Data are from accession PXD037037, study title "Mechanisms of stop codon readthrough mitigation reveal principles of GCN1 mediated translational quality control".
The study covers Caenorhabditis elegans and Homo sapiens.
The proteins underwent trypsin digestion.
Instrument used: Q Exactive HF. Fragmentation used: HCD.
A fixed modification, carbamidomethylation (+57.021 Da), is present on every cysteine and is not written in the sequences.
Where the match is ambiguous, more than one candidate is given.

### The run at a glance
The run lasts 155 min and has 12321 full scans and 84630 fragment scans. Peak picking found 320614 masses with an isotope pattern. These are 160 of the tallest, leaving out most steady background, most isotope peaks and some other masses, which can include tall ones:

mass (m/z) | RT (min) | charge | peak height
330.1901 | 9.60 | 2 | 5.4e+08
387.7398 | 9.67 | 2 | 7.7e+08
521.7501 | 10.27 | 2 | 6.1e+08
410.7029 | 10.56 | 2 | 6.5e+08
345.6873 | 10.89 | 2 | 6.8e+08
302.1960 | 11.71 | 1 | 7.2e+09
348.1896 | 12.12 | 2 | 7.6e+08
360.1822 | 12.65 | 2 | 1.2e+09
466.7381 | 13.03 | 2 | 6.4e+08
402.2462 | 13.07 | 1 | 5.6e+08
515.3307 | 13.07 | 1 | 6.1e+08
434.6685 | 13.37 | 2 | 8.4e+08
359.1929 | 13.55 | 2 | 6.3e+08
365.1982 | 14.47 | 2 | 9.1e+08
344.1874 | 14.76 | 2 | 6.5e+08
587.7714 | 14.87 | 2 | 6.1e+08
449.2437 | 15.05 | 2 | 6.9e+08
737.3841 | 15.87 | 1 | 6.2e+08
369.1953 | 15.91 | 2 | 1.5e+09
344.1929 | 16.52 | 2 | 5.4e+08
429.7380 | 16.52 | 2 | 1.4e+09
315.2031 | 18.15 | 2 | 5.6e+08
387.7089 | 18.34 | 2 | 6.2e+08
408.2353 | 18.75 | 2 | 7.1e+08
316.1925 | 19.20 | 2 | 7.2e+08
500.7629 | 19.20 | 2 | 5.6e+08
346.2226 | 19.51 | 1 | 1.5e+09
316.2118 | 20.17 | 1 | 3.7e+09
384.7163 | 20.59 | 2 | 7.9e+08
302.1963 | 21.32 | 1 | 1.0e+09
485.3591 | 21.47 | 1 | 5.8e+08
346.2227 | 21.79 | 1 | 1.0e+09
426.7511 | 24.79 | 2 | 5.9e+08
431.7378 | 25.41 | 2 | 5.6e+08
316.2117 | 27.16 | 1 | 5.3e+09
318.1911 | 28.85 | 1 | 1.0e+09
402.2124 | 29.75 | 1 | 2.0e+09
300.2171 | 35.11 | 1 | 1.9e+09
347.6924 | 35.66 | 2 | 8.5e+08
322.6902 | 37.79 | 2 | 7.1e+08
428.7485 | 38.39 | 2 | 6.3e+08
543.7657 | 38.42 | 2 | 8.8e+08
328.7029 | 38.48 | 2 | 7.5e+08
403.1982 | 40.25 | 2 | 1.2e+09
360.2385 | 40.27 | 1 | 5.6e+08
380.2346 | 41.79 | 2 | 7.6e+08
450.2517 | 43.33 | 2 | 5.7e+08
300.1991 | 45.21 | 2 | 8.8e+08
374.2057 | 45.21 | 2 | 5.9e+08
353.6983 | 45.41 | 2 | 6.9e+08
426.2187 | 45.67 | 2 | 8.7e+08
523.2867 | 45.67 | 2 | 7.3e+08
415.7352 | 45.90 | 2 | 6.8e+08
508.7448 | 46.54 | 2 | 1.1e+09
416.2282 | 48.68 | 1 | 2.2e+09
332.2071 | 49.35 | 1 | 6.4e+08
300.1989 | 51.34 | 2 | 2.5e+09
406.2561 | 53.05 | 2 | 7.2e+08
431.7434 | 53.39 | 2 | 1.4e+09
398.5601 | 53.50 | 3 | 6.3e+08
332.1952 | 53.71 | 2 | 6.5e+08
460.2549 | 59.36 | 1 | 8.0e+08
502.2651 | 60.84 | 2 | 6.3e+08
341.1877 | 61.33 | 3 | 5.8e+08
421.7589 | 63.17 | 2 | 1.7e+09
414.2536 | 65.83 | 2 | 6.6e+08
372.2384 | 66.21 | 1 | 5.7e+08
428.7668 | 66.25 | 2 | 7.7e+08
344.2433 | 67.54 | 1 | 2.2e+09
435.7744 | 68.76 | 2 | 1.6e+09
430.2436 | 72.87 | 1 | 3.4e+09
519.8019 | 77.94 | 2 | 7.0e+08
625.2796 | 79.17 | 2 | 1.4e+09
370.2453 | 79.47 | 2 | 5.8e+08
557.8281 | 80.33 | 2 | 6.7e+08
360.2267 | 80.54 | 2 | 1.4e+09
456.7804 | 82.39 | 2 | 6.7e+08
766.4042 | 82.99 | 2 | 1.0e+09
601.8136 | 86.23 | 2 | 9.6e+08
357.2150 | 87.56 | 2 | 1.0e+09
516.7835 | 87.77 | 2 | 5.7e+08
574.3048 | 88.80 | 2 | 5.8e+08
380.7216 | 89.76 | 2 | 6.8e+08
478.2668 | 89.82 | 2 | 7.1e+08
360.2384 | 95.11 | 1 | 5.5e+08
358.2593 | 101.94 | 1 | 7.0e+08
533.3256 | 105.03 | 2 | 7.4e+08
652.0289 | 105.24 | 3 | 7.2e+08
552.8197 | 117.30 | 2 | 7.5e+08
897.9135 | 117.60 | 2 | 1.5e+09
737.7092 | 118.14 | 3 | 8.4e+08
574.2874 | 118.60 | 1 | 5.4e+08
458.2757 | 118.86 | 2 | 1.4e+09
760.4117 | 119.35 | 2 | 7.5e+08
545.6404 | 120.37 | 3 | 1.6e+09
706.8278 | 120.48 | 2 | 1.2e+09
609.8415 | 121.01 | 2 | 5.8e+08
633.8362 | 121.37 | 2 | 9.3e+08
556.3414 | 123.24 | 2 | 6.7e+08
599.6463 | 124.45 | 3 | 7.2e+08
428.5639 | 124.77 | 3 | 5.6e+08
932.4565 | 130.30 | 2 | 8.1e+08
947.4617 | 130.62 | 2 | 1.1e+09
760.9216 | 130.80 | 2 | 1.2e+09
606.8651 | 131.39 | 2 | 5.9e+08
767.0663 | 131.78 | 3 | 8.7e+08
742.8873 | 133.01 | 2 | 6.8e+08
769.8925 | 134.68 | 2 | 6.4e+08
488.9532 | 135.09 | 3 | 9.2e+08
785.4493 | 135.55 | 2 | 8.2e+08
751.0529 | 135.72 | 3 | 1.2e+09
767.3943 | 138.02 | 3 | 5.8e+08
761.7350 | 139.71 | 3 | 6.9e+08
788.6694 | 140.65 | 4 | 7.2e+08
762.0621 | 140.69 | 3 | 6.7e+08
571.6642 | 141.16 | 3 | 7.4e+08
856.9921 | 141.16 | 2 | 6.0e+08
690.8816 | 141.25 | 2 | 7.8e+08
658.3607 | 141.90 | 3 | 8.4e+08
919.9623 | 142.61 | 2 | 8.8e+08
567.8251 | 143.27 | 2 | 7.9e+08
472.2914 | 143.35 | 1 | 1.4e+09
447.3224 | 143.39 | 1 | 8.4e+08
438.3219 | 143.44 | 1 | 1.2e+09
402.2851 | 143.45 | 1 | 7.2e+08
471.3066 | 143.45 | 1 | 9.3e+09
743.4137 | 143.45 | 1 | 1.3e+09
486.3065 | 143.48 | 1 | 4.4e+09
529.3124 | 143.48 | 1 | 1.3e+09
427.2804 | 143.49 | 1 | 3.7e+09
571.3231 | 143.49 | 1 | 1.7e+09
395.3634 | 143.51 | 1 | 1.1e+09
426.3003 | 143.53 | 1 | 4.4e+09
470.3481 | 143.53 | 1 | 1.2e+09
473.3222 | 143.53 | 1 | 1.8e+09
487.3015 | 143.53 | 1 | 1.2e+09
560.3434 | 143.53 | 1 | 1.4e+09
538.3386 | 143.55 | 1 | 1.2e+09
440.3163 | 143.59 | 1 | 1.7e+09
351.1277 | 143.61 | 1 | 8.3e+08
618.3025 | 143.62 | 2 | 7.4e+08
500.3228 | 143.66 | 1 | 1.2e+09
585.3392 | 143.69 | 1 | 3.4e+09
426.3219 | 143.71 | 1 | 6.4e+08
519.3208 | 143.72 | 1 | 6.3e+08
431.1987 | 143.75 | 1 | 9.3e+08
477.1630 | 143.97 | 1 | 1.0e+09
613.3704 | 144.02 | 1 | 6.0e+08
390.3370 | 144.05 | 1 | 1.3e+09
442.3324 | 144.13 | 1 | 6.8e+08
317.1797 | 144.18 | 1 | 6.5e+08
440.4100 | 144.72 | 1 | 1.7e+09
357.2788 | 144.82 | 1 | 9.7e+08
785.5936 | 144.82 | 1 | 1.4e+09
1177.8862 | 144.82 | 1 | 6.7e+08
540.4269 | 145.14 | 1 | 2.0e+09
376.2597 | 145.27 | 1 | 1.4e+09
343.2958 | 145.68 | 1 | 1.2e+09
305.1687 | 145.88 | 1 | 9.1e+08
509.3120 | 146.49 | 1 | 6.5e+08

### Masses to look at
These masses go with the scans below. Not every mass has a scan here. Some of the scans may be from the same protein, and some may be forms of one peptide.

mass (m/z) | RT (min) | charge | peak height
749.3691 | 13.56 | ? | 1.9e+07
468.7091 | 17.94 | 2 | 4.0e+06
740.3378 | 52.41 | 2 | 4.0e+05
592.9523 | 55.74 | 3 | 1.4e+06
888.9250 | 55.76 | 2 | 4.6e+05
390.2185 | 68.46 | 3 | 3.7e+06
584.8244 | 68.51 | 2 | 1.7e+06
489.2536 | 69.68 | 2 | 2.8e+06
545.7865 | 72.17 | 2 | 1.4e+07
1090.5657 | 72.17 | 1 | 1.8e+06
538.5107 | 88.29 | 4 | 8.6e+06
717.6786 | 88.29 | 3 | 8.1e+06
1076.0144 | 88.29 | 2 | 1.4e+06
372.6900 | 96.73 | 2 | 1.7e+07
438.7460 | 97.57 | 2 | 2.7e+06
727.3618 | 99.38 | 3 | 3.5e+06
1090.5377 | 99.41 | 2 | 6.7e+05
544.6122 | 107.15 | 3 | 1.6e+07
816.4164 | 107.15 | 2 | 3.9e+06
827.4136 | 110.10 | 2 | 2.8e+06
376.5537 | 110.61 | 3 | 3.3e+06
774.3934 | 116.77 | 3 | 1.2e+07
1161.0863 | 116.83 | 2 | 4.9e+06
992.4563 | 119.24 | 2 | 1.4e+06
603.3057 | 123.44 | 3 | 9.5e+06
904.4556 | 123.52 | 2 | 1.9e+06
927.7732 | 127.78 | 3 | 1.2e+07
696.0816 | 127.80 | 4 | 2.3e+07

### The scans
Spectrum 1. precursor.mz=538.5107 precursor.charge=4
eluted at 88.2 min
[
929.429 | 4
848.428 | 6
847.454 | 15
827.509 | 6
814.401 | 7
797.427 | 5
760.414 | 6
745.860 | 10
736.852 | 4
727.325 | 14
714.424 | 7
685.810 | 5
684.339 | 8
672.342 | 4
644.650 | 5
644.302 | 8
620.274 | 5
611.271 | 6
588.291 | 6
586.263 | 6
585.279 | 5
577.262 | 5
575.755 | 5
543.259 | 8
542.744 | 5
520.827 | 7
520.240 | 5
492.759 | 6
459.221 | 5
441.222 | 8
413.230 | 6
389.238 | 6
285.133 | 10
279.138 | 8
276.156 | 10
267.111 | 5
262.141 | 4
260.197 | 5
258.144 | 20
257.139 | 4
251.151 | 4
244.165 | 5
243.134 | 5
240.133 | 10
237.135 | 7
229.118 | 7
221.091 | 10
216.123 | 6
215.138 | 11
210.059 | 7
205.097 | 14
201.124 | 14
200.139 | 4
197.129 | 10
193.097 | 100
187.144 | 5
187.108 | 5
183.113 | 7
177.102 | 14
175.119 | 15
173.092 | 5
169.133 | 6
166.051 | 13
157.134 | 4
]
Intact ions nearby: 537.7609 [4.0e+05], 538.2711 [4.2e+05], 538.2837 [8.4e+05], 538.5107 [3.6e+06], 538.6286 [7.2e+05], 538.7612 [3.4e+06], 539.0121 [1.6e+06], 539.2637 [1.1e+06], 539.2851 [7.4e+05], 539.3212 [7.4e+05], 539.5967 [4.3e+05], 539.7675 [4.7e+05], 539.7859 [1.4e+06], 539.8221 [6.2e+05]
Candidate peptides:
#1 GYGFVHFETEHSAQTAIEK	0.90
From: Polyadenylate-binding protein (pab-2, Q19579)
Interpreted peaks:
193.097 → a2
221.091 → b2
258.144 → y2-H2O
276.156 → y2
389.238 → y3
441.222 → GFVH internal
492.759 → y9++
543.259 → y14+++
736.852 → y13-H2O++
745.860 → y13++
760.414 → y7
814.401 → y14++
847.454 → y8
929.429 → b17-H2O++

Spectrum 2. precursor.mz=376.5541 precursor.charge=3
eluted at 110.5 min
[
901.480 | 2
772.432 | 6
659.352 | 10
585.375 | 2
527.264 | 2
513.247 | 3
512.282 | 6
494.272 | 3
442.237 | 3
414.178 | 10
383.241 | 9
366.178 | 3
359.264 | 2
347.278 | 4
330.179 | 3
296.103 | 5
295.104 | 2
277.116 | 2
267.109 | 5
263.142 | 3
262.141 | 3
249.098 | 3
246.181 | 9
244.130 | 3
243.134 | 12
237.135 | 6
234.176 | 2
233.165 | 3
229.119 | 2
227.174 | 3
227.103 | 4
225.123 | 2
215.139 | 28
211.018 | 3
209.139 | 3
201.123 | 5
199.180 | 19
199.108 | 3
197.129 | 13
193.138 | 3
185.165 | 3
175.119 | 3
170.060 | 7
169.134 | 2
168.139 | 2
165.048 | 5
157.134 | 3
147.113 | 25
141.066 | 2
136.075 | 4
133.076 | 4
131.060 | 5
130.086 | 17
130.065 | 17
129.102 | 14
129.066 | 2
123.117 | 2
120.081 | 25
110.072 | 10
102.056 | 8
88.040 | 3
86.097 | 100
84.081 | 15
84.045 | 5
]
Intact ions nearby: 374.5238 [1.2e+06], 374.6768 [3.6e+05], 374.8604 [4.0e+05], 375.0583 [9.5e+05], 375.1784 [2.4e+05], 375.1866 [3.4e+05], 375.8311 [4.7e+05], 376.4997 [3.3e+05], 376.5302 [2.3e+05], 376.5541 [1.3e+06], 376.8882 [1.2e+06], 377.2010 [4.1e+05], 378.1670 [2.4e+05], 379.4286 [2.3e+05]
Candidate peptides:
#1 LLELFEHVK	0.99
From: Protein unc-33 (unc-33, Q01630)
Interpreted peaks:
84.045 → immonium E-H2O
84.081 → immonium K-NH3
86.097 → immonium L/I
102.056 → immonium E
110.072 → immonium H
120.081 → immonium F
129.102 → y1-H2O
130.086 → y1-NH3
147.113 → y1
199.180 → a2
209.139 → HV-CO internal
215.139 → LE-CO internal
225.123 → LE-H2O internal
227.174 → b2
237.135 → HV internal
243.134 → LE internal
246.181 → y2
249.098 → EH-H2O internal
267.109 → EH internal
277.116 → FE internal
330.179 → y5++
366.178 → EHV internal
383.241 → y3
414.178 → FEH internal
442.237 → y7-H2O++
494.272 → y4-H2O
512.282 → y4
513.247 → FEHV internal
527.264 → LFEH internal
659.352 → y5
772.432 → y6
901.480 → y7

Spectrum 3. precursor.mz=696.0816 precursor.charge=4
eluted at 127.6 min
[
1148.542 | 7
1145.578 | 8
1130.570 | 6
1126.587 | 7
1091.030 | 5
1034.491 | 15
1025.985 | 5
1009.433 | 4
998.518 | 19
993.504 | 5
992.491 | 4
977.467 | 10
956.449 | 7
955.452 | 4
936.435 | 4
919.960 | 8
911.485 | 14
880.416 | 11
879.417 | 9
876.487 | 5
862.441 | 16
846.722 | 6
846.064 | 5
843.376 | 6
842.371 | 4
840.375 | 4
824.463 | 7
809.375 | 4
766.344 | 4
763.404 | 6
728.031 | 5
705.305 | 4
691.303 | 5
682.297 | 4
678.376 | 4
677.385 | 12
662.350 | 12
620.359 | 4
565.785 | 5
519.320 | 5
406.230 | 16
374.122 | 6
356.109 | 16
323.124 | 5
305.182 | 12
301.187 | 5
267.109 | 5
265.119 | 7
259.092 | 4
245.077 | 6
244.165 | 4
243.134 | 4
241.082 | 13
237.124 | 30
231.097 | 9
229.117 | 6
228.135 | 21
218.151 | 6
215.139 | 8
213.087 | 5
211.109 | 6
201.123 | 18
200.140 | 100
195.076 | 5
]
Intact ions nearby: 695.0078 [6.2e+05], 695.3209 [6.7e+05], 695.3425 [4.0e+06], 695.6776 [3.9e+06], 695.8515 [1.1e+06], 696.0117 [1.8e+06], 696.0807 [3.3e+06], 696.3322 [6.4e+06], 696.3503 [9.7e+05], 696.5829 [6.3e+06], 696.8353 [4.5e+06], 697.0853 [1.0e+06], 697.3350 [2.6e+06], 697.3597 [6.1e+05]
Candidate peptides:
#1 NIEEDLNDDGLRDHFSSFGTITSAK	0.99
From: Polyadenylate-binding protein (pab-2, Q19579)
Interpreted peaks:
200.140 → a2
201.123 → y2-NH3
211.109 → b2-NH3
215.139 → TI internal
218.151 → y2
228.135 → b2
229.117 → DL internal
231.097 → EE-CO internal
241.082 → EE-H2O internal
243.134 → IE internal
245.077 → ED internal
259.092 → EE internal
305.182 → y3
356.109 → EED-H2O internal
374.122 → EED internal
406.230 → y4
519.320 → y5
620.359 → y6
677.385 → y7
824.463 → y8
862.441 → y16++
911.485 → y9
919.960 → y17++
977.467 → y18++
998.518 → y10
1025.985 → y19-NH3++
1034.491 → y19++
1091.030 → y20++
1145.578 → y11
1148.542 → y21++

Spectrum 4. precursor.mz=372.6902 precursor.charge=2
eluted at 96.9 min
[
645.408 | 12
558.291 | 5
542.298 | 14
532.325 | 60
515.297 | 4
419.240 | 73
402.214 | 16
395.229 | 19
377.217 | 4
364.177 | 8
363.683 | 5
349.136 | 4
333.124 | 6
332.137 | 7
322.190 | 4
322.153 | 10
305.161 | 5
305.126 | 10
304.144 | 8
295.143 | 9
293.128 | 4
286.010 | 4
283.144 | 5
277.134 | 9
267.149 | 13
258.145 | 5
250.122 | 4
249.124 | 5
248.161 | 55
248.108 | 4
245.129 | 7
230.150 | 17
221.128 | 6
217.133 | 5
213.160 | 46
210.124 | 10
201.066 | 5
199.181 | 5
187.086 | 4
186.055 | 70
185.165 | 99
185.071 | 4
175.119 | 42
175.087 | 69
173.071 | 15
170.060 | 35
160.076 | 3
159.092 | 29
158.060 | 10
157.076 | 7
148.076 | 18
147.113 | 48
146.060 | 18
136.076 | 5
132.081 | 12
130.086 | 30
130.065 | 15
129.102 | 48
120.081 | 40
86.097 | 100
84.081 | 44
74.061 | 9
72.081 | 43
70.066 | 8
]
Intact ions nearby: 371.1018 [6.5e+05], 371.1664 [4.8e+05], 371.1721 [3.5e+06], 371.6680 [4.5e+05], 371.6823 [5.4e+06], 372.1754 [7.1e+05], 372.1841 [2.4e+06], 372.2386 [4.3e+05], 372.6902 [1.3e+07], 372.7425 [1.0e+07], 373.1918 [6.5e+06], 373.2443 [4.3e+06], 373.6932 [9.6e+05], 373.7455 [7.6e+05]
Candidate peptides: not identified

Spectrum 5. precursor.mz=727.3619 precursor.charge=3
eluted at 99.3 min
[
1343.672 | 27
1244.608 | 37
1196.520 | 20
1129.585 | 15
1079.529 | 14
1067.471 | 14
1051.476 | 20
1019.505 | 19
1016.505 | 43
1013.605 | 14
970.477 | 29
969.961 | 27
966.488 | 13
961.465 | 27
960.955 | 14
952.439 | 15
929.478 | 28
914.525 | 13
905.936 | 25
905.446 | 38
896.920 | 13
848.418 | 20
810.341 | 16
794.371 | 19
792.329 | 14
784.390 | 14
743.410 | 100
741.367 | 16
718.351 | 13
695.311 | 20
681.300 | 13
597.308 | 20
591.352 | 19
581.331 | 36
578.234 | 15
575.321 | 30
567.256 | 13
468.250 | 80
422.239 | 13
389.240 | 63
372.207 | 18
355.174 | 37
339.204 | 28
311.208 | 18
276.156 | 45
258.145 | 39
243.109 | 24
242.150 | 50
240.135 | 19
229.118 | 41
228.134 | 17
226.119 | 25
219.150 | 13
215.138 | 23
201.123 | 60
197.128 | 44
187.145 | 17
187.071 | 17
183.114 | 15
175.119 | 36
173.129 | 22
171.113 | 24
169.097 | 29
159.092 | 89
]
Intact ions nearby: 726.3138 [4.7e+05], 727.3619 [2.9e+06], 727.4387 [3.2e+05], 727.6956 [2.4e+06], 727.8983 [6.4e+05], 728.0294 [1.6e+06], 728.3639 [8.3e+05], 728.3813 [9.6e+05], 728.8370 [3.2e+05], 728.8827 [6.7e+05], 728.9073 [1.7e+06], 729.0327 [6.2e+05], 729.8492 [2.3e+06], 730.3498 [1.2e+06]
Candidate peptides:
#1 AAVENGASHVDISGEPAWIEK	0.99
From: Lipid droplet localized protein (ldp-1, Q9GZE9)
Interpreted peaks:
159.092 → immonium W
169.097 → PA internal
171.113 → AV internal
173.129 → IS-CO internal
183.114 → IS-H2O internal
187.071 → GE internal
201.123 → IS internal
229.118 → VE internal
242.150 → b3
243.109 → NGA internal
258.145 → y2-H2O
276.156 → y2
355.174 → PAW internal
372.207 → y6++
389.240 → y3
575.321 → y4
743.410 → y6
784.390 → y14++
794.371 → b17-H2O++
848.418 → y16++
896.920 → y17-NH3++
905.446 → y17++
929.478 → y8
960.955 → y18-H2O++
961.465 → y18-H2O++ isotope
969.961 → y18++
1016.505 → y9
1019.505 → y19++
1051.476 → b11
1129.585 → y10
1244.608 → y11
1343.672 → y12

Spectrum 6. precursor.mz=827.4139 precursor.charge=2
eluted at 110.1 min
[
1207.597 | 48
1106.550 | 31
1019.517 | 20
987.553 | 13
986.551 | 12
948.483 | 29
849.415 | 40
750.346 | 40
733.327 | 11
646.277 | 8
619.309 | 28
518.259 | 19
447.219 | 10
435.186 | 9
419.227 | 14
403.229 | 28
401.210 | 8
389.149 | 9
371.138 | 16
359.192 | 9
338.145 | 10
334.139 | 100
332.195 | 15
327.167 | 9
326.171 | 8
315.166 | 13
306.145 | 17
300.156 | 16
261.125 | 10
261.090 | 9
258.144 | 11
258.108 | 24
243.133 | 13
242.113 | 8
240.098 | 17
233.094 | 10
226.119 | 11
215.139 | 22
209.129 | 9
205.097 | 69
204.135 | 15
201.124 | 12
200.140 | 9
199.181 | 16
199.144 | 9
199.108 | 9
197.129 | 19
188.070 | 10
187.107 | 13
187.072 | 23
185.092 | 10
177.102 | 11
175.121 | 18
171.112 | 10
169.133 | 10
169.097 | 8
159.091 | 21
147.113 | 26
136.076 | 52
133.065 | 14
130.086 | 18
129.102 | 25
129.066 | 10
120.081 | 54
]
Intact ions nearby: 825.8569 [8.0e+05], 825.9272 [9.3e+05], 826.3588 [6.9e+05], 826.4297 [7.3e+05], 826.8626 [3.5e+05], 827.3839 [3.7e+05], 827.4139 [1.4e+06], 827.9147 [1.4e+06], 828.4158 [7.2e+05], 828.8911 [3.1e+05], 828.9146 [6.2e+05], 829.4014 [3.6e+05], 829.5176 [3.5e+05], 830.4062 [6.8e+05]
Candidate peptides:
#1 FGEITSAVVMTDAQGK	0.99
From: Polyadenylate-binding protein (pab-2, Q19579)
Interpreted peaks:
120.081 → immonium F
129.102 → y1-H2O
130.086 → y1-NH3
147.113 → y1
171.112 → AV internal
177.102 → a2
187.072 → GE internal
187.107 → y2-NH3
197.129 → IT-H2O internal
199.144 → VV internal
204.135 → y2
205.097 → b2
215.139 → IT internal
233.094 → MT internal
243.133 → EI internal
258.144 → SAV internal
300.156 → GEI internal
306.145 → a3
315.166 → y3-NH3
332.195 → y3
334.139 → b3
359.192 → TSAV internal
403.229 → y4
419.227 → a4
447.219 → b4
518.259 → y5
619.309 → y6
733.327 → y7-NH3
750.346 → y7
849.415 → y8
948.483 → y9
1019.517 → y10
1106.550 → y11
1207.597 → y12

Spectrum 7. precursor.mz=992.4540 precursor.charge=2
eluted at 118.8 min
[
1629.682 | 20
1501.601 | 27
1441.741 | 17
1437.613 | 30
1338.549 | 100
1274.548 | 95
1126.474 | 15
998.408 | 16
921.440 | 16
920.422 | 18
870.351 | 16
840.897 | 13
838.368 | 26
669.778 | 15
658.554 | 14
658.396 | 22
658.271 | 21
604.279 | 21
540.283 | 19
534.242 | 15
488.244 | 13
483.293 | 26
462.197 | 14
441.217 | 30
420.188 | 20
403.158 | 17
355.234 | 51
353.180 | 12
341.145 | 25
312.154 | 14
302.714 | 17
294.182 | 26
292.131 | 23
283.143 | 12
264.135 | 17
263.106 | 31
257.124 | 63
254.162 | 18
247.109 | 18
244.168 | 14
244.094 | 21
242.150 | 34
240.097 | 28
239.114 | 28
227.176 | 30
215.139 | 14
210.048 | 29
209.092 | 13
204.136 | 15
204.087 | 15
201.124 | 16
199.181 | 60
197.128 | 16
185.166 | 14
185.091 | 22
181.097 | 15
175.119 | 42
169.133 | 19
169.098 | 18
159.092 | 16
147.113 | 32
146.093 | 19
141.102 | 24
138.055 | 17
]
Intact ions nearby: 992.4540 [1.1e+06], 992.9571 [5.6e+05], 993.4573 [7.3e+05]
Candidate peptides:
#1 ILQQYPDQCSFYM(ox)FK	0.99
From: Lipid droplet localized protein (ldp-1, Q9GZE9)
Interpreted peaks:
147.113 → y1
199.181 → a2
227.176 → b2
294.182 → y2
341.145 → PDQ internal
355.234 → b3
420.188 → QQY internal
441.217 → y3
483.293 → b4
540.283 → y4-CH4SO
604.279 → y4
669.778 → y10++
998.408 → y7
1126.474 → y8
1274.548 → y10-CH4SO
1338.549 → y10
1437.613 → y11-CH4SO
1501.601 → y11
1629.682 → y12

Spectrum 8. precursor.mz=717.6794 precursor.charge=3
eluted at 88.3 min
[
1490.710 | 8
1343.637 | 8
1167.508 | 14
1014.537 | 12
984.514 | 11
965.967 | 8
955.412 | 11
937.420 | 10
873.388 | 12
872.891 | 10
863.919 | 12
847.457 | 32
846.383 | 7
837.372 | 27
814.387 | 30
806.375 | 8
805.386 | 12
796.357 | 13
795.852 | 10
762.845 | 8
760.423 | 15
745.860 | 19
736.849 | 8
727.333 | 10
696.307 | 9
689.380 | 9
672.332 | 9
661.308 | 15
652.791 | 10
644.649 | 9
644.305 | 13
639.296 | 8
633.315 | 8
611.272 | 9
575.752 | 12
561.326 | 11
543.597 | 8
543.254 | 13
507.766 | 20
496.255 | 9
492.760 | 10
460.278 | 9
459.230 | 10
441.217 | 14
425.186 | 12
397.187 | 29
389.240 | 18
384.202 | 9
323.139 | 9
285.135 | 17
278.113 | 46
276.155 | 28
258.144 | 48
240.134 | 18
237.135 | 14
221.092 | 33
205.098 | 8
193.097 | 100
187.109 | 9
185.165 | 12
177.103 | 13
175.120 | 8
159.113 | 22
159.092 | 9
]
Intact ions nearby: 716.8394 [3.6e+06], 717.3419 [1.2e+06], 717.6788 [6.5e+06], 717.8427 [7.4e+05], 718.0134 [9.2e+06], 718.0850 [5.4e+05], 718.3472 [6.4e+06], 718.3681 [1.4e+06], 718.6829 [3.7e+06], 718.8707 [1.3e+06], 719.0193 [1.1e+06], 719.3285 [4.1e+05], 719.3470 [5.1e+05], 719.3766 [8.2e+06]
Same neutral mass as scan 1, in a different charge state and at about the same time. The peaks in common include that scan's b2, y2, y3, y7, y8, y9++, y13++ and y14++.
Candidate peptides:
#1 GYGFVHFETEHSAQTAIEK	0.99
From: Polyadenylate-binding protein (pab-2, Q19579)
Interpreted peaks:
177.103 → GF-CO internal
193.097 → a2
205.098 → GF internal
221.092 → b2
237.135 → VH internal
258.144 → y2-H2O
276.155 → y2
278.113 → b3
285.135 → HF internal
384.202 → FVH internal
389.240 → y3
397.187 → a4
425.186 → b4
460.278 → y4
492.760 → y9++
561.326 → y5
633.315 → a6
652.791 → b11++
661.308 → b6
672.332 → y12++
689.380 → y6
696.307 → b12++
736.849 → y13-H2O++
745.860 → y13++
760.423 → y7
795.852 → b14++
796.357 → b14++ isotope
805.386 → y14-H2O++
814.387 → y14++
837.372 → b15-H2O++
846.383 → b15++
847.457 → y8
863.919 → y15++
872.891 → b16-H2O++
873.388 → b16-NH3++
937.420 → b8
965.967 → y17++
984.514 → y9
1167.508 → b10
1343.637 → y12
1490.710 → y13

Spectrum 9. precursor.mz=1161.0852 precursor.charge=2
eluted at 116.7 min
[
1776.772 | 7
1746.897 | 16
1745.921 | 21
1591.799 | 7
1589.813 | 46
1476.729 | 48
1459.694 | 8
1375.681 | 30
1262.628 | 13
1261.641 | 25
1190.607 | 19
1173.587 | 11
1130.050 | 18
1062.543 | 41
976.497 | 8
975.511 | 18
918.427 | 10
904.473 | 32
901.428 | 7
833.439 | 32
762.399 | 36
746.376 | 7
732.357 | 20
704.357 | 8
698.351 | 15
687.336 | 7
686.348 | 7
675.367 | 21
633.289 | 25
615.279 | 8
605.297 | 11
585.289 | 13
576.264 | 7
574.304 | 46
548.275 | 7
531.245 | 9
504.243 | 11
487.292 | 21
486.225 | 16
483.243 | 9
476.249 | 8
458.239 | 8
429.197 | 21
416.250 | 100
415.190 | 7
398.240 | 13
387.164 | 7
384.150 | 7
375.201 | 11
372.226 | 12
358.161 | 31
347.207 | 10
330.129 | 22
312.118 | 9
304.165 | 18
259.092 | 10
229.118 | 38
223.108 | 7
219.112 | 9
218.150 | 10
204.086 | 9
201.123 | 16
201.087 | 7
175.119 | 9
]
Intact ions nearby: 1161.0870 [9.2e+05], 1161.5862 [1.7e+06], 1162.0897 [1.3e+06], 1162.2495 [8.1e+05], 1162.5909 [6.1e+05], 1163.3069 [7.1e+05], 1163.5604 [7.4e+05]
Candidate peptides:
#1 VEEAFGVLTNAQSAAASTSAPTAK	0.99
From: Polyadenylate-binding protein (pab-2, Q19579)
Interpreted peaks:
201.087 → EA internal
201.123 → a2
218.150 → y2
219.112 → AF internal
229.118 → b2
259.092 → EE internal
304.165 → FGV internal
312.118 → EEA-H2O internal
330.129 → EEA internal
358.161 → b3
375.201 → AFGV internal
398.240 → y4-H2O
416.250 → y4
429.197 → b4
487.292 → y5
548.275 → a5
576.264 → b5
605.297 → a6
615.279 → b6-H2O
633.289 → b6
675.367 → y7
732.357 → b7
762.399 → y8
833.439 → y9
904.473 → y10
975.511 → y11
1062.543 → y12
1190.607 → y13
1261.641 → y14
1375.681 → y15
1459.694 → y16-NH3
1476.729 → y16
1589.813 → y17

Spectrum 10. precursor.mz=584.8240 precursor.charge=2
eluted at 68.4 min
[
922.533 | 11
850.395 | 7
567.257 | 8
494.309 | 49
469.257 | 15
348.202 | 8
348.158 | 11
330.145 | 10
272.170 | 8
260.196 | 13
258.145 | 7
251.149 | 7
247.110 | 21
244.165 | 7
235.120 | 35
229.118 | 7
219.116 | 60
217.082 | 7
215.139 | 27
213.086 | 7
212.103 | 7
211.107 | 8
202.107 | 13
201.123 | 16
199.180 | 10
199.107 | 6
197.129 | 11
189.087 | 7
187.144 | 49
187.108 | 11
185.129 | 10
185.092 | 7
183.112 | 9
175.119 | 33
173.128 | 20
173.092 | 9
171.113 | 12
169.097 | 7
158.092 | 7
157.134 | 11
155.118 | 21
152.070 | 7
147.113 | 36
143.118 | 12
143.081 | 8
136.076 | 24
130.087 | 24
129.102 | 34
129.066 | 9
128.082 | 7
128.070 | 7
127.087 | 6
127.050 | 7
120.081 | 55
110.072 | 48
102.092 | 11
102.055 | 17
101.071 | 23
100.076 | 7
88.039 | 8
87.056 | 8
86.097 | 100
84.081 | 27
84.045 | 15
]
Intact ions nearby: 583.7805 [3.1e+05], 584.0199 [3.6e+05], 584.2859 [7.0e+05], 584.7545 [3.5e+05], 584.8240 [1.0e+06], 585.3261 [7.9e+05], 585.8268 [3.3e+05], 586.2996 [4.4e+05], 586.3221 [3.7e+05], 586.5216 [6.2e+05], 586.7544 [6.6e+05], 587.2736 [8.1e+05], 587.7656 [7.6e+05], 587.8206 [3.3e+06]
Candidate peptides:
#1 M(ox)VTIVDPHIK	0.99
From: Glucosidase II subunit alpha (aagr-3, Q9U3F8)
Interpreted peaks:
84.081 → immonium K-NH3
86.097 → immonium L/I
88.039 → immonium D
110.072 → immonium H
129.102 → y1-H2O
130.087 → y1-NH3
147.113 → y1
183.112 → b2-CH4SO
219.116 → a2
247.110 → b2
260.196 → y2
330.145 → b3-H2O
348.158 → b3
348.202 → PHI internal
494.309 → y4
922.533 → y8

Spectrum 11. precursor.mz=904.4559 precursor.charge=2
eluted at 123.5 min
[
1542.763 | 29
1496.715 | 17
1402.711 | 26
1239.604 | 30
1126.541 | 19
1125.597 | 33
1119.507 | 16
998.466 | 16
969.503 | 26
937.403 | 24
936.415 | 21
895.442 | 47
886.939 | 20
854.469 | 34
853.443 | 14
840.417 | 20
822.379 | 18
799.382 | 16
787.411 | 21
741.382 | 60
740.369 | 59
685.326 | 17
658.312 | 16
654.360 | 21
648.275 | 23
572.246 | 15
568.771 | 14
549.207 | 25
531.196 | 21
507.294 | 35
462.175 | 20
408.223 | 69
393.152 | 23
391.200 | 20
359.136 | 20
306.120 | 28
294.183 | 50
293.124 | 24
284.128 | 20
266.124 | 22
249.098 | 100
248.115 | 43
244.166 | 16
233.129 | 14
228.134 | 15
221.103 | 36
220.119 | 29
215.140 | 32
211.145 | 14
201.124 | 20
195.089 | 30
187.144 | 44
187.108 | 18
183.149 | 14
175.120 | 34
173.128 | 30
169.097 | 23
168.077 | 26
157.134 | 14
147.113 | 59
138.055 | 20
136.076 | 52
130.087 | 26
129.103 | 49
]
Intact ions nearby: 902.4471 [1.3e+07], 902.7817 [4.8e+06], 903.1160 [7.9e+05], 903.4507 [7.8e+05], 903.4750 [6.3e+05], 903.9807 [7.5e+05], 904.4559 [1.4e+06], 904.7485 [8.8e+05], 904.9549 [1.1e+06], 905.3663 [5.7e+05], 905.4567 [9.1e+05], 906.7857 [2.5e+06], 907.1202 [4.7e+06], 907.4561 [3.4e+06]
Candidate peptides:
#1 QHGSSSVGVDISFVNFK	0.99
From: Glucosidase II subunit alpha (aagr-3, Q9U3F8)
Interpreted peaks:
129.103 → y1-H2O
130.087 → y1-NH3
147.113 → y1
169.097 → SV-H2O internal
173.128 → IS-CO internal
187.108 → SV internal
195.089 → HG internal
201.124 → IS internal
248.115 → b2-H2O
249.098 → b2-NH3
266.124 → b2
294.183 → y2
306.120 → b3-NH3
391.200 → y3-NH3
393.152 → b4-NH3
408.223 → y3
507.294 → y4
568.771 → b12-H2O++
654.360 → y5
741.382 → y6
822.379 → b9-NH3
840.417 → y16++
854.469 → y7
895.442 → p-H2O++
936.415 → b10-H2O
937.403 → b10-NH3
969.503 → y8
1125.597 → y10
1496.715 → b15-H2O
1542.763 → y15

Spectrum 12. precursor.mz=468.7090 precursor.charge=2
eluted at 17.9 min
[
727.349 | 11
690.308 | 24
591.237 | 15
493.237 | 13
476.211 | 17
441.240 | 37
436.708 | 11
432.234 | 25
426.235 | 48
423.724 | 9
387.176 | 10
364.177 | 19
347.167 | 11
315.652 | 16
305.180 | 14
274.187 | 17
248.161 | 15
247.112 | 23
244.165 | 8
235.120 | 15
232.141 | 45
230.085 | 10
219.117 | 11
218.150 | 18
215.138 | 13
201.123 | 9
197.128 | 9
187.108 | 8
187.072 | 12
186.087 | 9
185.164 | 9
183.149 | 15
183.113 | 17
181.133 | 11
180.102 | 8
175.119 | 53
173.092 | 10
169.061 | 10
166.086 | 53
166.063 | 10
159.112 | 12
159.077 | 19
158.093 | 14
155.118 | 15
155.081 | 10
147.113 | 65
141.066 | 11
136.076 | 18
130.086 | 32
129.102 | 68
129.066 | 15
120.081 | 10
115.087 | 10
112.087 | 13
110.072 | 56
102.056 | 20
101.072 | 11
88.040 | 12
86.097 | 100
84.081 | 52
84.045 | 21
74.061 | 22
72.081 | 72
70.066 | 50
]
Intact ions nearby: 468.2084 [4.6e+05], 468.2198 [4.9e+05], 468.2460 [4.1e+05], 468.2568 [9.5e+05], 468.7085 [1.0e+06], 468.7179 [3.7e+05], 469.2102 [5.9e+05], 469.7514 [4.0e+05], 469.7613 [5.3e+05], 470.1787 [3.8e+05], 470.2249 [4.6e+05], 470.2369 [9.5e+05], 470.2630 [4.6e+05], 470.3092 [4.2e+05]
Candidate peptides:
#1 VM(ox)VDEN(deam)GR	0.99
From: Polyadenylate-binding protein (pab-2, Q19579)
Interpreted peaks:
72.081 → immonium V
84.045 → immonium E-H2O
88.040 → immonium D
102.056 → immonium E
112.087 → immonium R-NH3
158.093 → y1-NH3
175.119 → y1
183.113 → b2-CH4SO
219.117 → a2
232.141 → y2
247.112 → b2
347.167 → y3
436.708 → p-CH4SO++
476.211 → y4
591.237 → y5
690.308 → y6

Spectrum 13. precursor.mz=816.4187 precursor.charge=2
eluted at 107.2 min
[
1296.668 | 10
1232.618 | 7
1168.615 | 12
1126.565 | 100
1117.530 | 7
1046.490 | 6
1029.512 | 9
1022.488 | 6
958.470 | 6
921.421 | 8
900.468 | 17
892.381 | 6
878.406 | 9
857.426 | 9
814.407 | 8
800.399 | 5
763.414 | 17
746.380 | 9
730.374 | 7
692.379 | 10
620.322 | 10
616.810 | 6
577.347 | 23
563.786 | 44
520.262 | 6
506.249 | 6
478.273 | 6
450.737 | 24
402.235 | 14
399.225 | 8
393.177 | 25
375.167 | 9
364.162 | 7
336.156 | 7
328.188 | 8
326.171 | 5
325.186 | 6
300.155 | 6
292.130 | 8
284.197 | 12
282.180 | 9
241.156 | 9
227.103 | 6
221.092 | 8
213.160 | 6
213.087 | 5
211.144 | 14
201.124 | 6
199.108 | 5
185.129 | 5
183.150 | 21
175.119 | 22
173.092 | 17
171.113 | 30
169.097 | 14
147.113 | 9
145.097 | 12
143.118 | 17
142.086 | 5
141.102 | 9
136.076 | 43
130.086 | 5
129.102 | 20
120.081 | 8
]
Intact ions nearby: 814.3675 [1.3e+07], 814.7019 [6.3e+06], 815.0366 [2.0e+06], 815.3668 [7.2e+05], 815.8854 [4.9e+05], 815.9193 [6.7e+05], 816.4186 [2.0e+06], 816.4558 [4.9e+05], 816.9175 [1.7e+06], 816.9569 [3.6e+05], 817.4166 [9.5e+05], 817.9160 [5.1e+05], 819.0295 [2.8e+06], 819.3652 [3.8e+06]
Candidate peptides:
#1 TAYGLPEHADAFALR	0.99
From: Glucosidase II subunit alpha (aagr-3, Q9U3F8)
Interpreted peaks:
120.081 → immonium F
136.076 → immonium Y
143.118 → GL-CO internal
145.097 → a2
171.113 → GL internal
173.092 → b2
175.119 → y1
183.150 → LP-CO internal
185.129 → AL internal
199.108 → PE-CO internal
211.144 → LP internal
221.092 → YG internal
227.103 → PE internal
292.130 → AYG internal
336.156 → b3
364.162 → PEH internal
375.167 → b4-H2O
393.177 → b4
450.737 → y8++
506.249 → y9-H2O++
563.786 → y10++
577.347 → y5
620.322 → y11++
692.379 → y6
730.374 → y13++
746.380 → y7-NH3
763.414 → y7
900.468 → y8
1029.512 → y9
1126.565 → y10
1296.668 → y12

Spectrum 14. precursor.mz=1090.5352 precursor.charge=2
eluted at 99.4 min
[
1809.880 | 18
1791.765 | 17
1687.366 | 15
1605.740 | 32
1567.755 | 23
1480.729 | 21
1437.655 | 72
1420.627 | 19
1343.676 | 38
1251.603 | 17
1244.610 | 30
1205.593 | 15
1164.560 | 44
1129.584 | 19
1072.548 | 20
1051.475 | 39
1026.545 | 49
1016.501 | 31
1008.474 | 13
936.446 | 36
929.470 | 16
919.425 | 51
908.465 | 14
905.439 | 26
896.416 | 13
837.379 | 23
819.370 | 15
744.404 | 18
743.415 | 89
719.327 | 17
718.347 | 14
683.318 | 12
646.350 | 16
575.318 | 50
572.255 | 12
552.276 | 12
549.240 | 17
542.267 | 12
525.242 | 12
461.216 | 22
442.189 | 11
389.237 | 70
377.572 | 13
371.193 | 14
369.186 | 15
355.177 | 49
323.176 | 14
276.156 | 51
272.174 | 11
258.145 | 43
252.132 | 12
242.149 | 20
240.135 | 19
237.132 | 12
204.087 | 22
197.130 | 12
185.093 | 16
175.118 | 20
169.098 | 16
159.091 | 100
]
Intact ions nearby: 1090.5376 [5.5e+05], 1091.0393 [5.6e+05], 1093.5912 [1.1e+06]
The same neutral mass as scan 5, in a different charge state and at about the same time. Recurring here: that scan's y4, y6, y8, y9, y10, y11, y12 and y17++.
Candidate peptides:
#1 AAVENGASHVDISGEPAWIEK	0.99
From: Lipid droplet localized protein (ldp-1, Q9GZE9)
Interpreted peaks:
159.091 → immonium W
169.098 → PA internal
237.132 → HV internal
242.149 → b3
258.145 → y2-H2O
276.156 → y2
355.177 → PAW internal
371.193 → b4
389.237 → y3
542.267 → b6
575.318 → y4
646.350 → y5
719.327 → b15++
743.415 → y6
819.370 → b9-H2O
837.379 → b9
896.416 → b18++
905.439 → y17++
919.425 → b10-NH3
929.470 → y8
936.446 → b10
1008.474 → b20-H2O++
1016.501 → y9
1051.475 → b11
1129.584 → y10
1164.560 → b12
1244.610 → y11
1251.603 → b13
1343.676 → y12
1420.627 → b15-NH3
1437.655 → b15
1480.729 → y13
1567.755 → y14
1605.740 → b17
1809.880 → y17

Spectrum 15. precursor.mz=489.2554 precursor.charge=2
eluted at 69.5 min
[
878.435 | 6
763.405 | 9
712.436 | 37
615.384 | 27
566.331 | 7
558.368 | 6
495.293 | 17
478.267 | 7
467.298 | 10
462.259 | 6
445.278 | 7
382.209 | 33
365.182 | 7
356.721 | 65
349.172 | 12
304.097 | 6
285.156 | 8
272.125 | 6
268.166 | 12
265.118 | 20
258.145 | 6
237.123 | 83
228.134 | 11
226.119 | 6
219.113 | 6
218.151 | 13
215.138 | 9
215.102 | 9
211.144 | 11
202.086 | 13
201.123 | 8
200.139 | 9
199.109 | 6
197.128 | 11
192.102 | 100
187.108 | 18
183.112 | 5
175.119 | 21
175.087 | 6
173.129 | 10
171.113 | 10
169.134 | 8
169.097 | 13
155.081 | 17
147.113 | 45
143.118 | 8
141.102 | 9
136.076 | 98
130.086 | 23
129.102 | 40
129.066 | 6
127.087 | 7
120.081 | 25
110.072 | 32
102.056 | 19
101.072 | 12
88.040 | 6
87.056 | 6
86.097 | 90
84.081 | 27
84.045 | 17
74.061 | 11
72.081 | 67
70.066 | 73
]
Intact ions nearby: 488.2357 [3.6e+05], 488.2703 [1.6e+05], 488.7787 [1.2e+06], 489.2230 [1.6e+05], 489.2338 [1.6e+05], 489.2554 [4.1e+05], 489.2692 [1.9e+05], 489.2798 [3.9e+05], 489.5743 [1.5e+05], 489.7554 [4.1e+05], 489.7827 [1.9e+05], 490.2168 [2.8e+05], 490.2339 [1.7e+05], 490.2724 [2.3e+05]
Candidate peptides:
#1 VN(deam)GMLLSDK	0.65
From: Polyadenylate-binding protein (pab-2, Q19579), if the peptide is right
Interpreted peaks:
72.081 → immonium V
84.081 → immonium K-NH3
86.097 → immonium L/I
88.040 → immonium D
129.102 → y1-H2O
130.086 → y1-NH3
147.113 → y1
187.108 → a2
215.102 → b2
272.125 → b3
304.097 → N(deam)GM internal
349.172 → y3
382.209 → y7++
462.259 → y4
763.405 → y7
878.435 → y8

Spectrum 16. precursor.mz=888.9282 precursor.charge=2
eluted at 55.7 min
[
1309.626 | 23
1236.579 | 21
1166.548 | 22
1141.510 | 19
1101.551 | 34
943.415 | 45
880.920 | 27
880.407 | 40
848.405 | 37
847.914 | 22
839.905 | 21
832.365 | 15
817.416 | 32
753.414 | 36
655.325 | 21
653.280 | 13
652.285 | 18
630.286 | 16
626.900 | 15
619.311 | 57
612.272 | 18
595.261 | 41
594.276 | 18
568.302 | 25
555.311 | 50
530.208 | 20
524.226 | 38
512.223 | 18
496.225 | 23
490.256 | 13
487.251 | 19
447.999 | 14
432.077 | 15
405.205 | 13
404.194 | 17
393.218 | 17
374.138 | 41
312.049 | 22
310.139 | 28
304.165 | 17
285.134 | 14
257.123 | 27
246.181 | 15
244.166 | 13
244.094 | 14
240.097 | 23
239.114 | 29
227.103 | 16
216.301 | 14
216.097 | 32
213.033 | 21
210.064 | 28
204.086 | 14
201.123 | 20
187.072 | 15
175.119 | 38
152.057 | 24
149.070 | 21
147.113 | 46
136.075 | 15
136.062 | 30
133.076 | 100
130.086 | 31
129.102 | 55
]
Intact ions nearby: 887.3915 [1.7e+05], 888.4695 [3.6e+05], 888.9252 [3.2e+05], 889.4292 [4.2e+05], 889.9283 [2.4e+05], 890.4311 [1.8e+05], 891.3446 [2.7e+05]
Candidate peptides:
#1 QQFHAGYQPTPEM(ox)VK	0.99
From: Fatty-acid and retinol-binding protein 1 (far-6, Q9XUB7)
Interpreted peaks:
129.102 → y1-H2O
130.086 → y1-NH3
136.075 → immonium Y
147.113 → y1
239.114 → b2-H2O
240.097 → b2-NH3
246.181 → y2
257.123 → b2
374.138 → PEM(ox) internal
393.218 → y3
404.194 → b3
524.226 → b4-NH3
555.311 → y5-CH4SO
594.276 → b5-H2O
595.261 → b5-NH3
619.311 → y5
652.285 → b6-NH3
753.414 → y7-CH4SO
817.416 → y7
832.365 → b7
880.407 → p-NH3++
943.415 → b8-NH3
1101.551 → y10-CH4SO
1141.510 → b10-NH3
1236.579 → y11

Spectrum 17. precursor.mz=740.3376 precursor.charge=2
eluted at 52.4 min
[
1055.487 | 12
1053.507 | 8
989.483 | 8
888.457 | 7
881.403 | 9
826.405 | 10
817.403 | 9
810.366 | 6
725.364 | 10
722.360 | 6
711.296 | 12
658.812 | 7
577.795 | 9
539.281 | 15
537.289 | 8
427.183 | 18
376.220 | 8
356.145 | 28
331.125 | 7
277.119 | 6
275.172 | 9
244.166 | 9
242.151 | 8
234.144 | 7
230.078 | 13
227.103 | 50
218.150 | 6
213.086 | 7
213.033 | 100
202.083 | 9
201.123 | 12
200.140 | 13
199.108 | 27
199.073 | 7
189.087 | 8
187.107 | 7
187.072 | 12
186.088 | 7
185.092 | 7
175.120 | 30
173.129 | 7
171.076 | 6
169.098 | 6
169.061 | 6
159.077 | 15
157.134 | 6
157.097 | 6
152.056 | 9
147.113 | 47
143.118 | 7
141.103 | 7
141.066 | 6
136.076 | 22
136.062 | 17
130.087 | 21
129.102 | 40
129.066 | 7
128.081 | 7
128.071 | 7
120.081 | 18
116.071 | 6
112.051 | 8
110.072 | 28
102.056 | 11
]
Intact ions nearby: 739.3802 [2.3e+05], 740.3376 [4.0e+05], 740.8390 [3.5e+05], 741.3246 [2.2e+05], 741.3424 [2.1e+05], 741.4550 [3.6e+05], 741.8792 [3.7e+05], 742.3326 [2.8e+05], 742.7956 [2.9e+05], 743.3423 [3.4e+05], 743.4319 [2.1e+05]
Candidate peptides:
#1 PEEATAAVTDM(ox)NSK	0.99
From: Polyadenylate-binding protein (pab-2, Q19579)
Interpreted peaks:
102.056 → immonium E
129.102 → y1-H2O
130.087 → y1-NH3
147.113 → y1
199.108 → a2
227.103 → b2
234.144 → y2
242.151 → AAV internal
356.145 → b3
427.183 → b4
711.296 → y6
810.366 → y7
817.403 → y8-CH4SO
881.403 → y8
989.483 → y10-CH4SO

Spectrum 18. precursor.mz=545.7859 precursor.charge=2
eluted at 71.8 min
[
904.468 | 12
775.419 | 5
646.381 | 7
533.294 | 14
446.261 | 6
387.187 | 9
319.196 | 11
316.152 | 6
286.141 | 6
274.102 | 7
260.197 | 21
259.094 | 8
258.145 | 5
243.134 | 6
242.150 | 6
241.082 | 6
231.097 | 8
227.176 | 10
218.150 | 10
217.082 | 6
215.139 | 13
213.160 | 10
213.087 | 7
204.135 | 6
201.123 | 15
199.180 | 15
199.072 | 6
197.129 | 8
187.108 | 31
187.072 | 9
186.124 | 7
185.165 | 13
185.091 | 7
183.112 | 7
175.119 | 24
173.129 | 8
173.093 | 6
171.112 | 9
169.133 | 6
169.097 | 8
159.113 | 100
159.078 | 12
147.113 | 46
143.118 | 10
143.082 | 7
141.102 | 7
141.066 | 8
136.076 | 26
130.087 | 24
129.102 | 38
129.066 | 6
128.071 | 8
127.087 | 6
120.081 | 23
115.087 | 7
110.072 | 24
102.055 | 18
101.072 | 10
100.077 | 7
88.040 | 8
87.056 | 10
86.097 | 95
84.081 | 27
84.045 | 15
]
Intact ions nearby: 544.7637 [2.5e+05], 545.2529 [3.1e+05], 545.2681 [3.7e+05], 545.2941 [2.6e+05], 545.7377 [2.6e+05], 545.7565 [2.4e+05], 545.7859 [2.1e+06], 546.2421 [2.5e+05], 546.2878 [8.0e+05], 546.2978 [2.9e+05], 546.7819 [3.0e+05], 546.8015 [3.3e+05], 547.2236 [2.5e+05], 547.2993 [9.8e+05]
Candidate peptides:
#1 SVEELSADIK	0.99
From: Fatty-acid and retinol-binding protein 1 (far-6, Q9XUB7)
Interpreted peaks:
84.045 → immonium E-H2O
84.081 → immonium K-NH3
86.097 → immonium L/I
88.040 → immonium D
102.055 → immonium E
129.102 → y1-H2O
130.087 → y1-NH3
141.066 → SA-H2O internal
147.113 → y1
159.078 → SA internal
159.113 → a2
169.097 → b2-H2O
173.129 → LS-CO internal
183.112 → LS-H2O internal
187.072 → AD internal
187.108 → b2
201.123 → LS internal
215.139 → EL-CO internal
231.097 → EE-CO internal
241.082 → EE-H2O internal
243.134 → EL internal
258.145 → y5-H2O++
259.094 → EE internal
260.197 → y2
274.102 → SAD internal
316.152 → b3
387.187 → LSAD internal
446.261 → y4
533.294 → y5
646.381 → y6
775.419 → y7
904.468 → y8

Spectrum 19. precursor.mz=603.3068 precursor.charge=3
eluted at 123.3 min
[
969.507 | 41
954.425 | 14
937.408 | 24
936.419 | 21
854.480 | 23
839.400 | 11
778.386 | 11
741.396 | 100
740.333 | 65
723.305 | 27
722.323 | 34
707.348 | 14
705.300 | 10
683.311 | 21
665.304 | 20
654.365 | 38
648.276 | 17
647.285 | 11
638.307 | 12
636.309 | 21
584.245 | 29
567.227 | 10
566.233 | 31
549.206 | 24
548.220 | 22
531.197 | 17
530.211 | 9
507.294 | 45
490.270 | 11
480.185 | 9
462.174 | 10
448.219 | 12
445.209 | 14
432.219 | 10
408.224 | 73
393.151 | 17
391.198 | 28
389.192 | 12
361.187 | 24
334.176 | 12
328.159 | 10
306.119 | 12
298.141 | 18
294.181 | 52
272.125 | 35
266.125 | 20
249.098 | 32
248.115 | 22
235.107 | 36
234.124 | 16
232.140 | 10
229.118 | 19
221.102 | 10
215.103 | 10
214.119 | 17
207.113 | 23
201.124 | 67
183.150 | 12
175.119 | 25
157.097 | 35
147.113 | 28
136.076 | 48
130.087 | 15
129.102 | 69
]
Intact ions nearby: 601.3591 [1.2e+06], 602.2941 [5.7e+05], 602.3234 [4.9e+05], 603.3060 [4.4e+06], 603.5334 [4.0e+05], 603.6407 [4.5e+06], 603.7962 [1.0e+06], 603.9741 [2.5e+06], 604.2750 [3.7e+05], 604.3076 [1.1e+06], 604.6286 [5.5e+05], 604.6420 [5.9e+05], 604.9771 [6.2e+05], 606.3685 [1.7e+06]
Same neutral mass as scan 11, in a different charge state and at about the same time. Shared peaks include that scan's y1, y2, y3, y4, y5, y6, y7 and y8.
Candidate peptides:
#1 QHGSSSVGVDISFVNFK	0.99
From: Glucosidase II subunit alpha (aagr-3, Q9U3F8)
Interpreted peaks:
129.102 → y1-H2O
130.087 → y1-NH3
147.113 → y1
157.097 → VG internal
201.124 → IS internal
207.113 → SF-CO internal
214.119 → VN internal
215.103 → VD internal
229.118 → DI internal
235.107 → SF internal
248.115 → b2-H2O
249.098 → b2-NH3
266.125 → b2
272.125 → GVD internal
294.181 → y2
306.119 → b3-NH3
334.176 → SFV internal
361.187 → FVN internal
391.198 → y3-NH3
393.151 → b4-NH3
408.224 → y3
448.219 → SFVN internal
480.185 → b5-NH3
490.270 → y4-NH3
507.294 → y4
566.233 → b6-H2O
584.245 → b6
654.365 → y5
665.304 → b7-H2O
683.311 → b7
722.323 → b8-H2O
723.305 → b8-NH3
740.333 → b8
741.396 → y6
839.400 → b9
854.480 → y7
936.419 → b10-H2O
937.408 → b10-NH3
954.425 → b10
969.507 → y8

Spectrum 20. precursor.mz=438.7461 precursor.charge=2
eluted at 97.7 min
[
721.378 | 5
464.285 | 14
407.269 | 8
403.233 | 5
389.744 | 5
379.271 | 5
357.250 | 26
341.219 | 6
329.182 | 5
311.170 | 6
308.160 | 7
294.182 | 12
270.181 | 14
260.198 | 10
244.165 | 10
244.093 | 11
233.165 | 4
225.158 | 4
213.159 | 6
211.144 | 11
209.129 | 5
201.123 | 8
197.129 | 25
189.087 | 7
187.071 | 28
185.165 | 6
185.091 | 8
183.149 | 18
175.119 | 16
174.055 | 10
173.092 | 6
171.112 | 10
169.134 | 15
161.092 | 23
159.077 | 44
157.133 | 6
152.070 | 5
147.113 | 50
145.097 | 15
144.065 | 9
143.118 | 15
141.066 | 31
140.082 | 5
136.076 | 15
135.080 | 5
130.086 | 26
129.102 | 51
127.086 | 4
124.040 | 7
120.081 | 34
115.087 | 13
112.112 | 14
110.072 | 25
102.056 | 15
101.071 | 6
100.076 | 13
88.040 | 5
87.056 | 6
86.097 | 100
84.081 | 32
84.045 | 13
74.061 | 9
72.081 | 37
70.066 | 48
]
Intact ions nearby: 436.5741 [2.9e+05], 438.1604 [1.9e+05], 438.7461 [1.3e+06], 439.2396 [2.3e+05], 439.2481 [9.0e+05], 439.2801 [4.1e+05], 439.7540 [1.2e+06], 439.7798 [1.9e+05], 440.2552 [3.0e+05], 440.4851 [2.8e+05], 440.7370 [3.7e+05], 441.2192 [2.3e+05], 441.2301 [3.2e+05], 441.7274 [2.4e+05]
Candidate peptides: no peptide assigned

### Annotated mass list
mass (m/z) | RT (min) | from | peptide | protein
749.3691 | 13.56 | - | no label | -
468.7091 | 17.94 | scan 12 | VM(ox)VDEN(deam)GR | pab-2
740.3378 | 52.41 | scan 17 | PEEATAAVTDM(ox)NSK | pab-2
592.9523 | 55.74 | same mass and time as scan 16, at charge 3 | QQFHAGYQPTPEM(ox)VK | far-6
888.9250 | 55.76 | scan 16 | QQFHAGYQPTPEM(ox)VK | far-6
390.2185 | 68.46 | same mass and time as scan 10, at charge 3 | M(ox)VTIVDPHIK | aagr-3
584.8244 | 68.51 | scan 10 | M(ox)VTIVDPHIK | aagr-3
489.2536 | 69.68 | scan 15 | VN(deam)GMLLSDK (uncertain) | pab-2, if the peptide is right
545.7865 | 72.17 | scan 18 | SVEELSADIK | far-6
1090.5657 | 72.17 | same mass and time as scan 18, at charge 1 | SVEELSADIK | far-6
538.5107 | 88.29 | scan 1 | GYGFVHFETEHSAQTAIEK | pab-2
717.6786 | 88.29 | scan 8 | GYGFVHFETEHSAQTAIEK | pab-2
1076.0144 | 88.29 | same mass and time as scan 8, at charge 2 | GYGFVHFETEHSAQTAIEK | pab-2
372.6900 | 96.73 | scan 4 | no label | -
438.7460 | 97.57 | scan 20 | no label | -
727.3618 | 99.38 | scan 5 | AAVENGASHVDISGEPAWIEK | ldp-1
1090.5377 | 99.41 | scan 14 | AAVENGASHVDISGEPAWIEK | ldp-1
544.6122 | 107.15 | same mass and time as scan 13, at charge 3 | TAYGLPEHADAFALR | aagr-3
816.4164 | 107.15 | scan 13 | TAYGLPEHADAFALR | aagr-3
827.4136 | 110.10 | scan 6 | FGEITSAVVMTDAQGK | pab-2
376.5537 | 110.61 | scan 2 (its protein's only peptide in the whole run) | LLELFEHVK | unc-33 (rests on one peptide)
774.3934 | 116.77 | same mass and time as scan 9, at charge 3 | VEEAFGVLTNAQSAAASTSAPTAK | pab-2
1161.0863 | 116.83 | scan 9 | VEEAFGVLTNAQSAAASTSAPTAK | pab-2
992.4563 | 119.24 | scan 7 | ILQQYPDQCSFYM(ox)FK | ldp-1
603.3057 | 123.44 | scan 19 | QHGSSSVGVDISFVNFK | aagr-3
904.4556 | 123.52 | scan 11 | QHGSSSVGVDISFVNFK | aagr-3
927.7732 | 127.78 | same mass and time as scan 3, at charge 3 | NIEEDLNDDGLRDHFSSFGTITSAK | pab-2
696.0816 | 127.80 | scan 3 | NIEEDLNDDGLRDHFSSFGTITSAK | pab-2

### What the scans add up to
- Scans 1, 3, 6, 8, 9, 12 and 17: 6 peptides of Polyadenylate-binding protein (pab-2, Q19579). These scans cover residues 186-204, 261-276, 349-381, 393-406 and 668-691 of its 692 residues. Scan 15 may belong here too.
- Scans 5, 7 and 14: 2 peptides of Lipid droplet localized protein (ldp-1, Q9GZE9). These scans cover residues 102-122 and 302-316 of its 426 residues.
- Scans 10, 11, 13 and 19: 3 peptides of Glucosidase II subunit alpha (aagr-3, Q9U3F8). These scans cover residues 196-227 and 423-432 of its 910 residues.
- Scans 16 and 18: 2 peptides of Fatty-acid and retinol-binding protein 1 (far-6, Q9XUB7). These scans cover residues 70-79 and 123-137 of its 184 residues.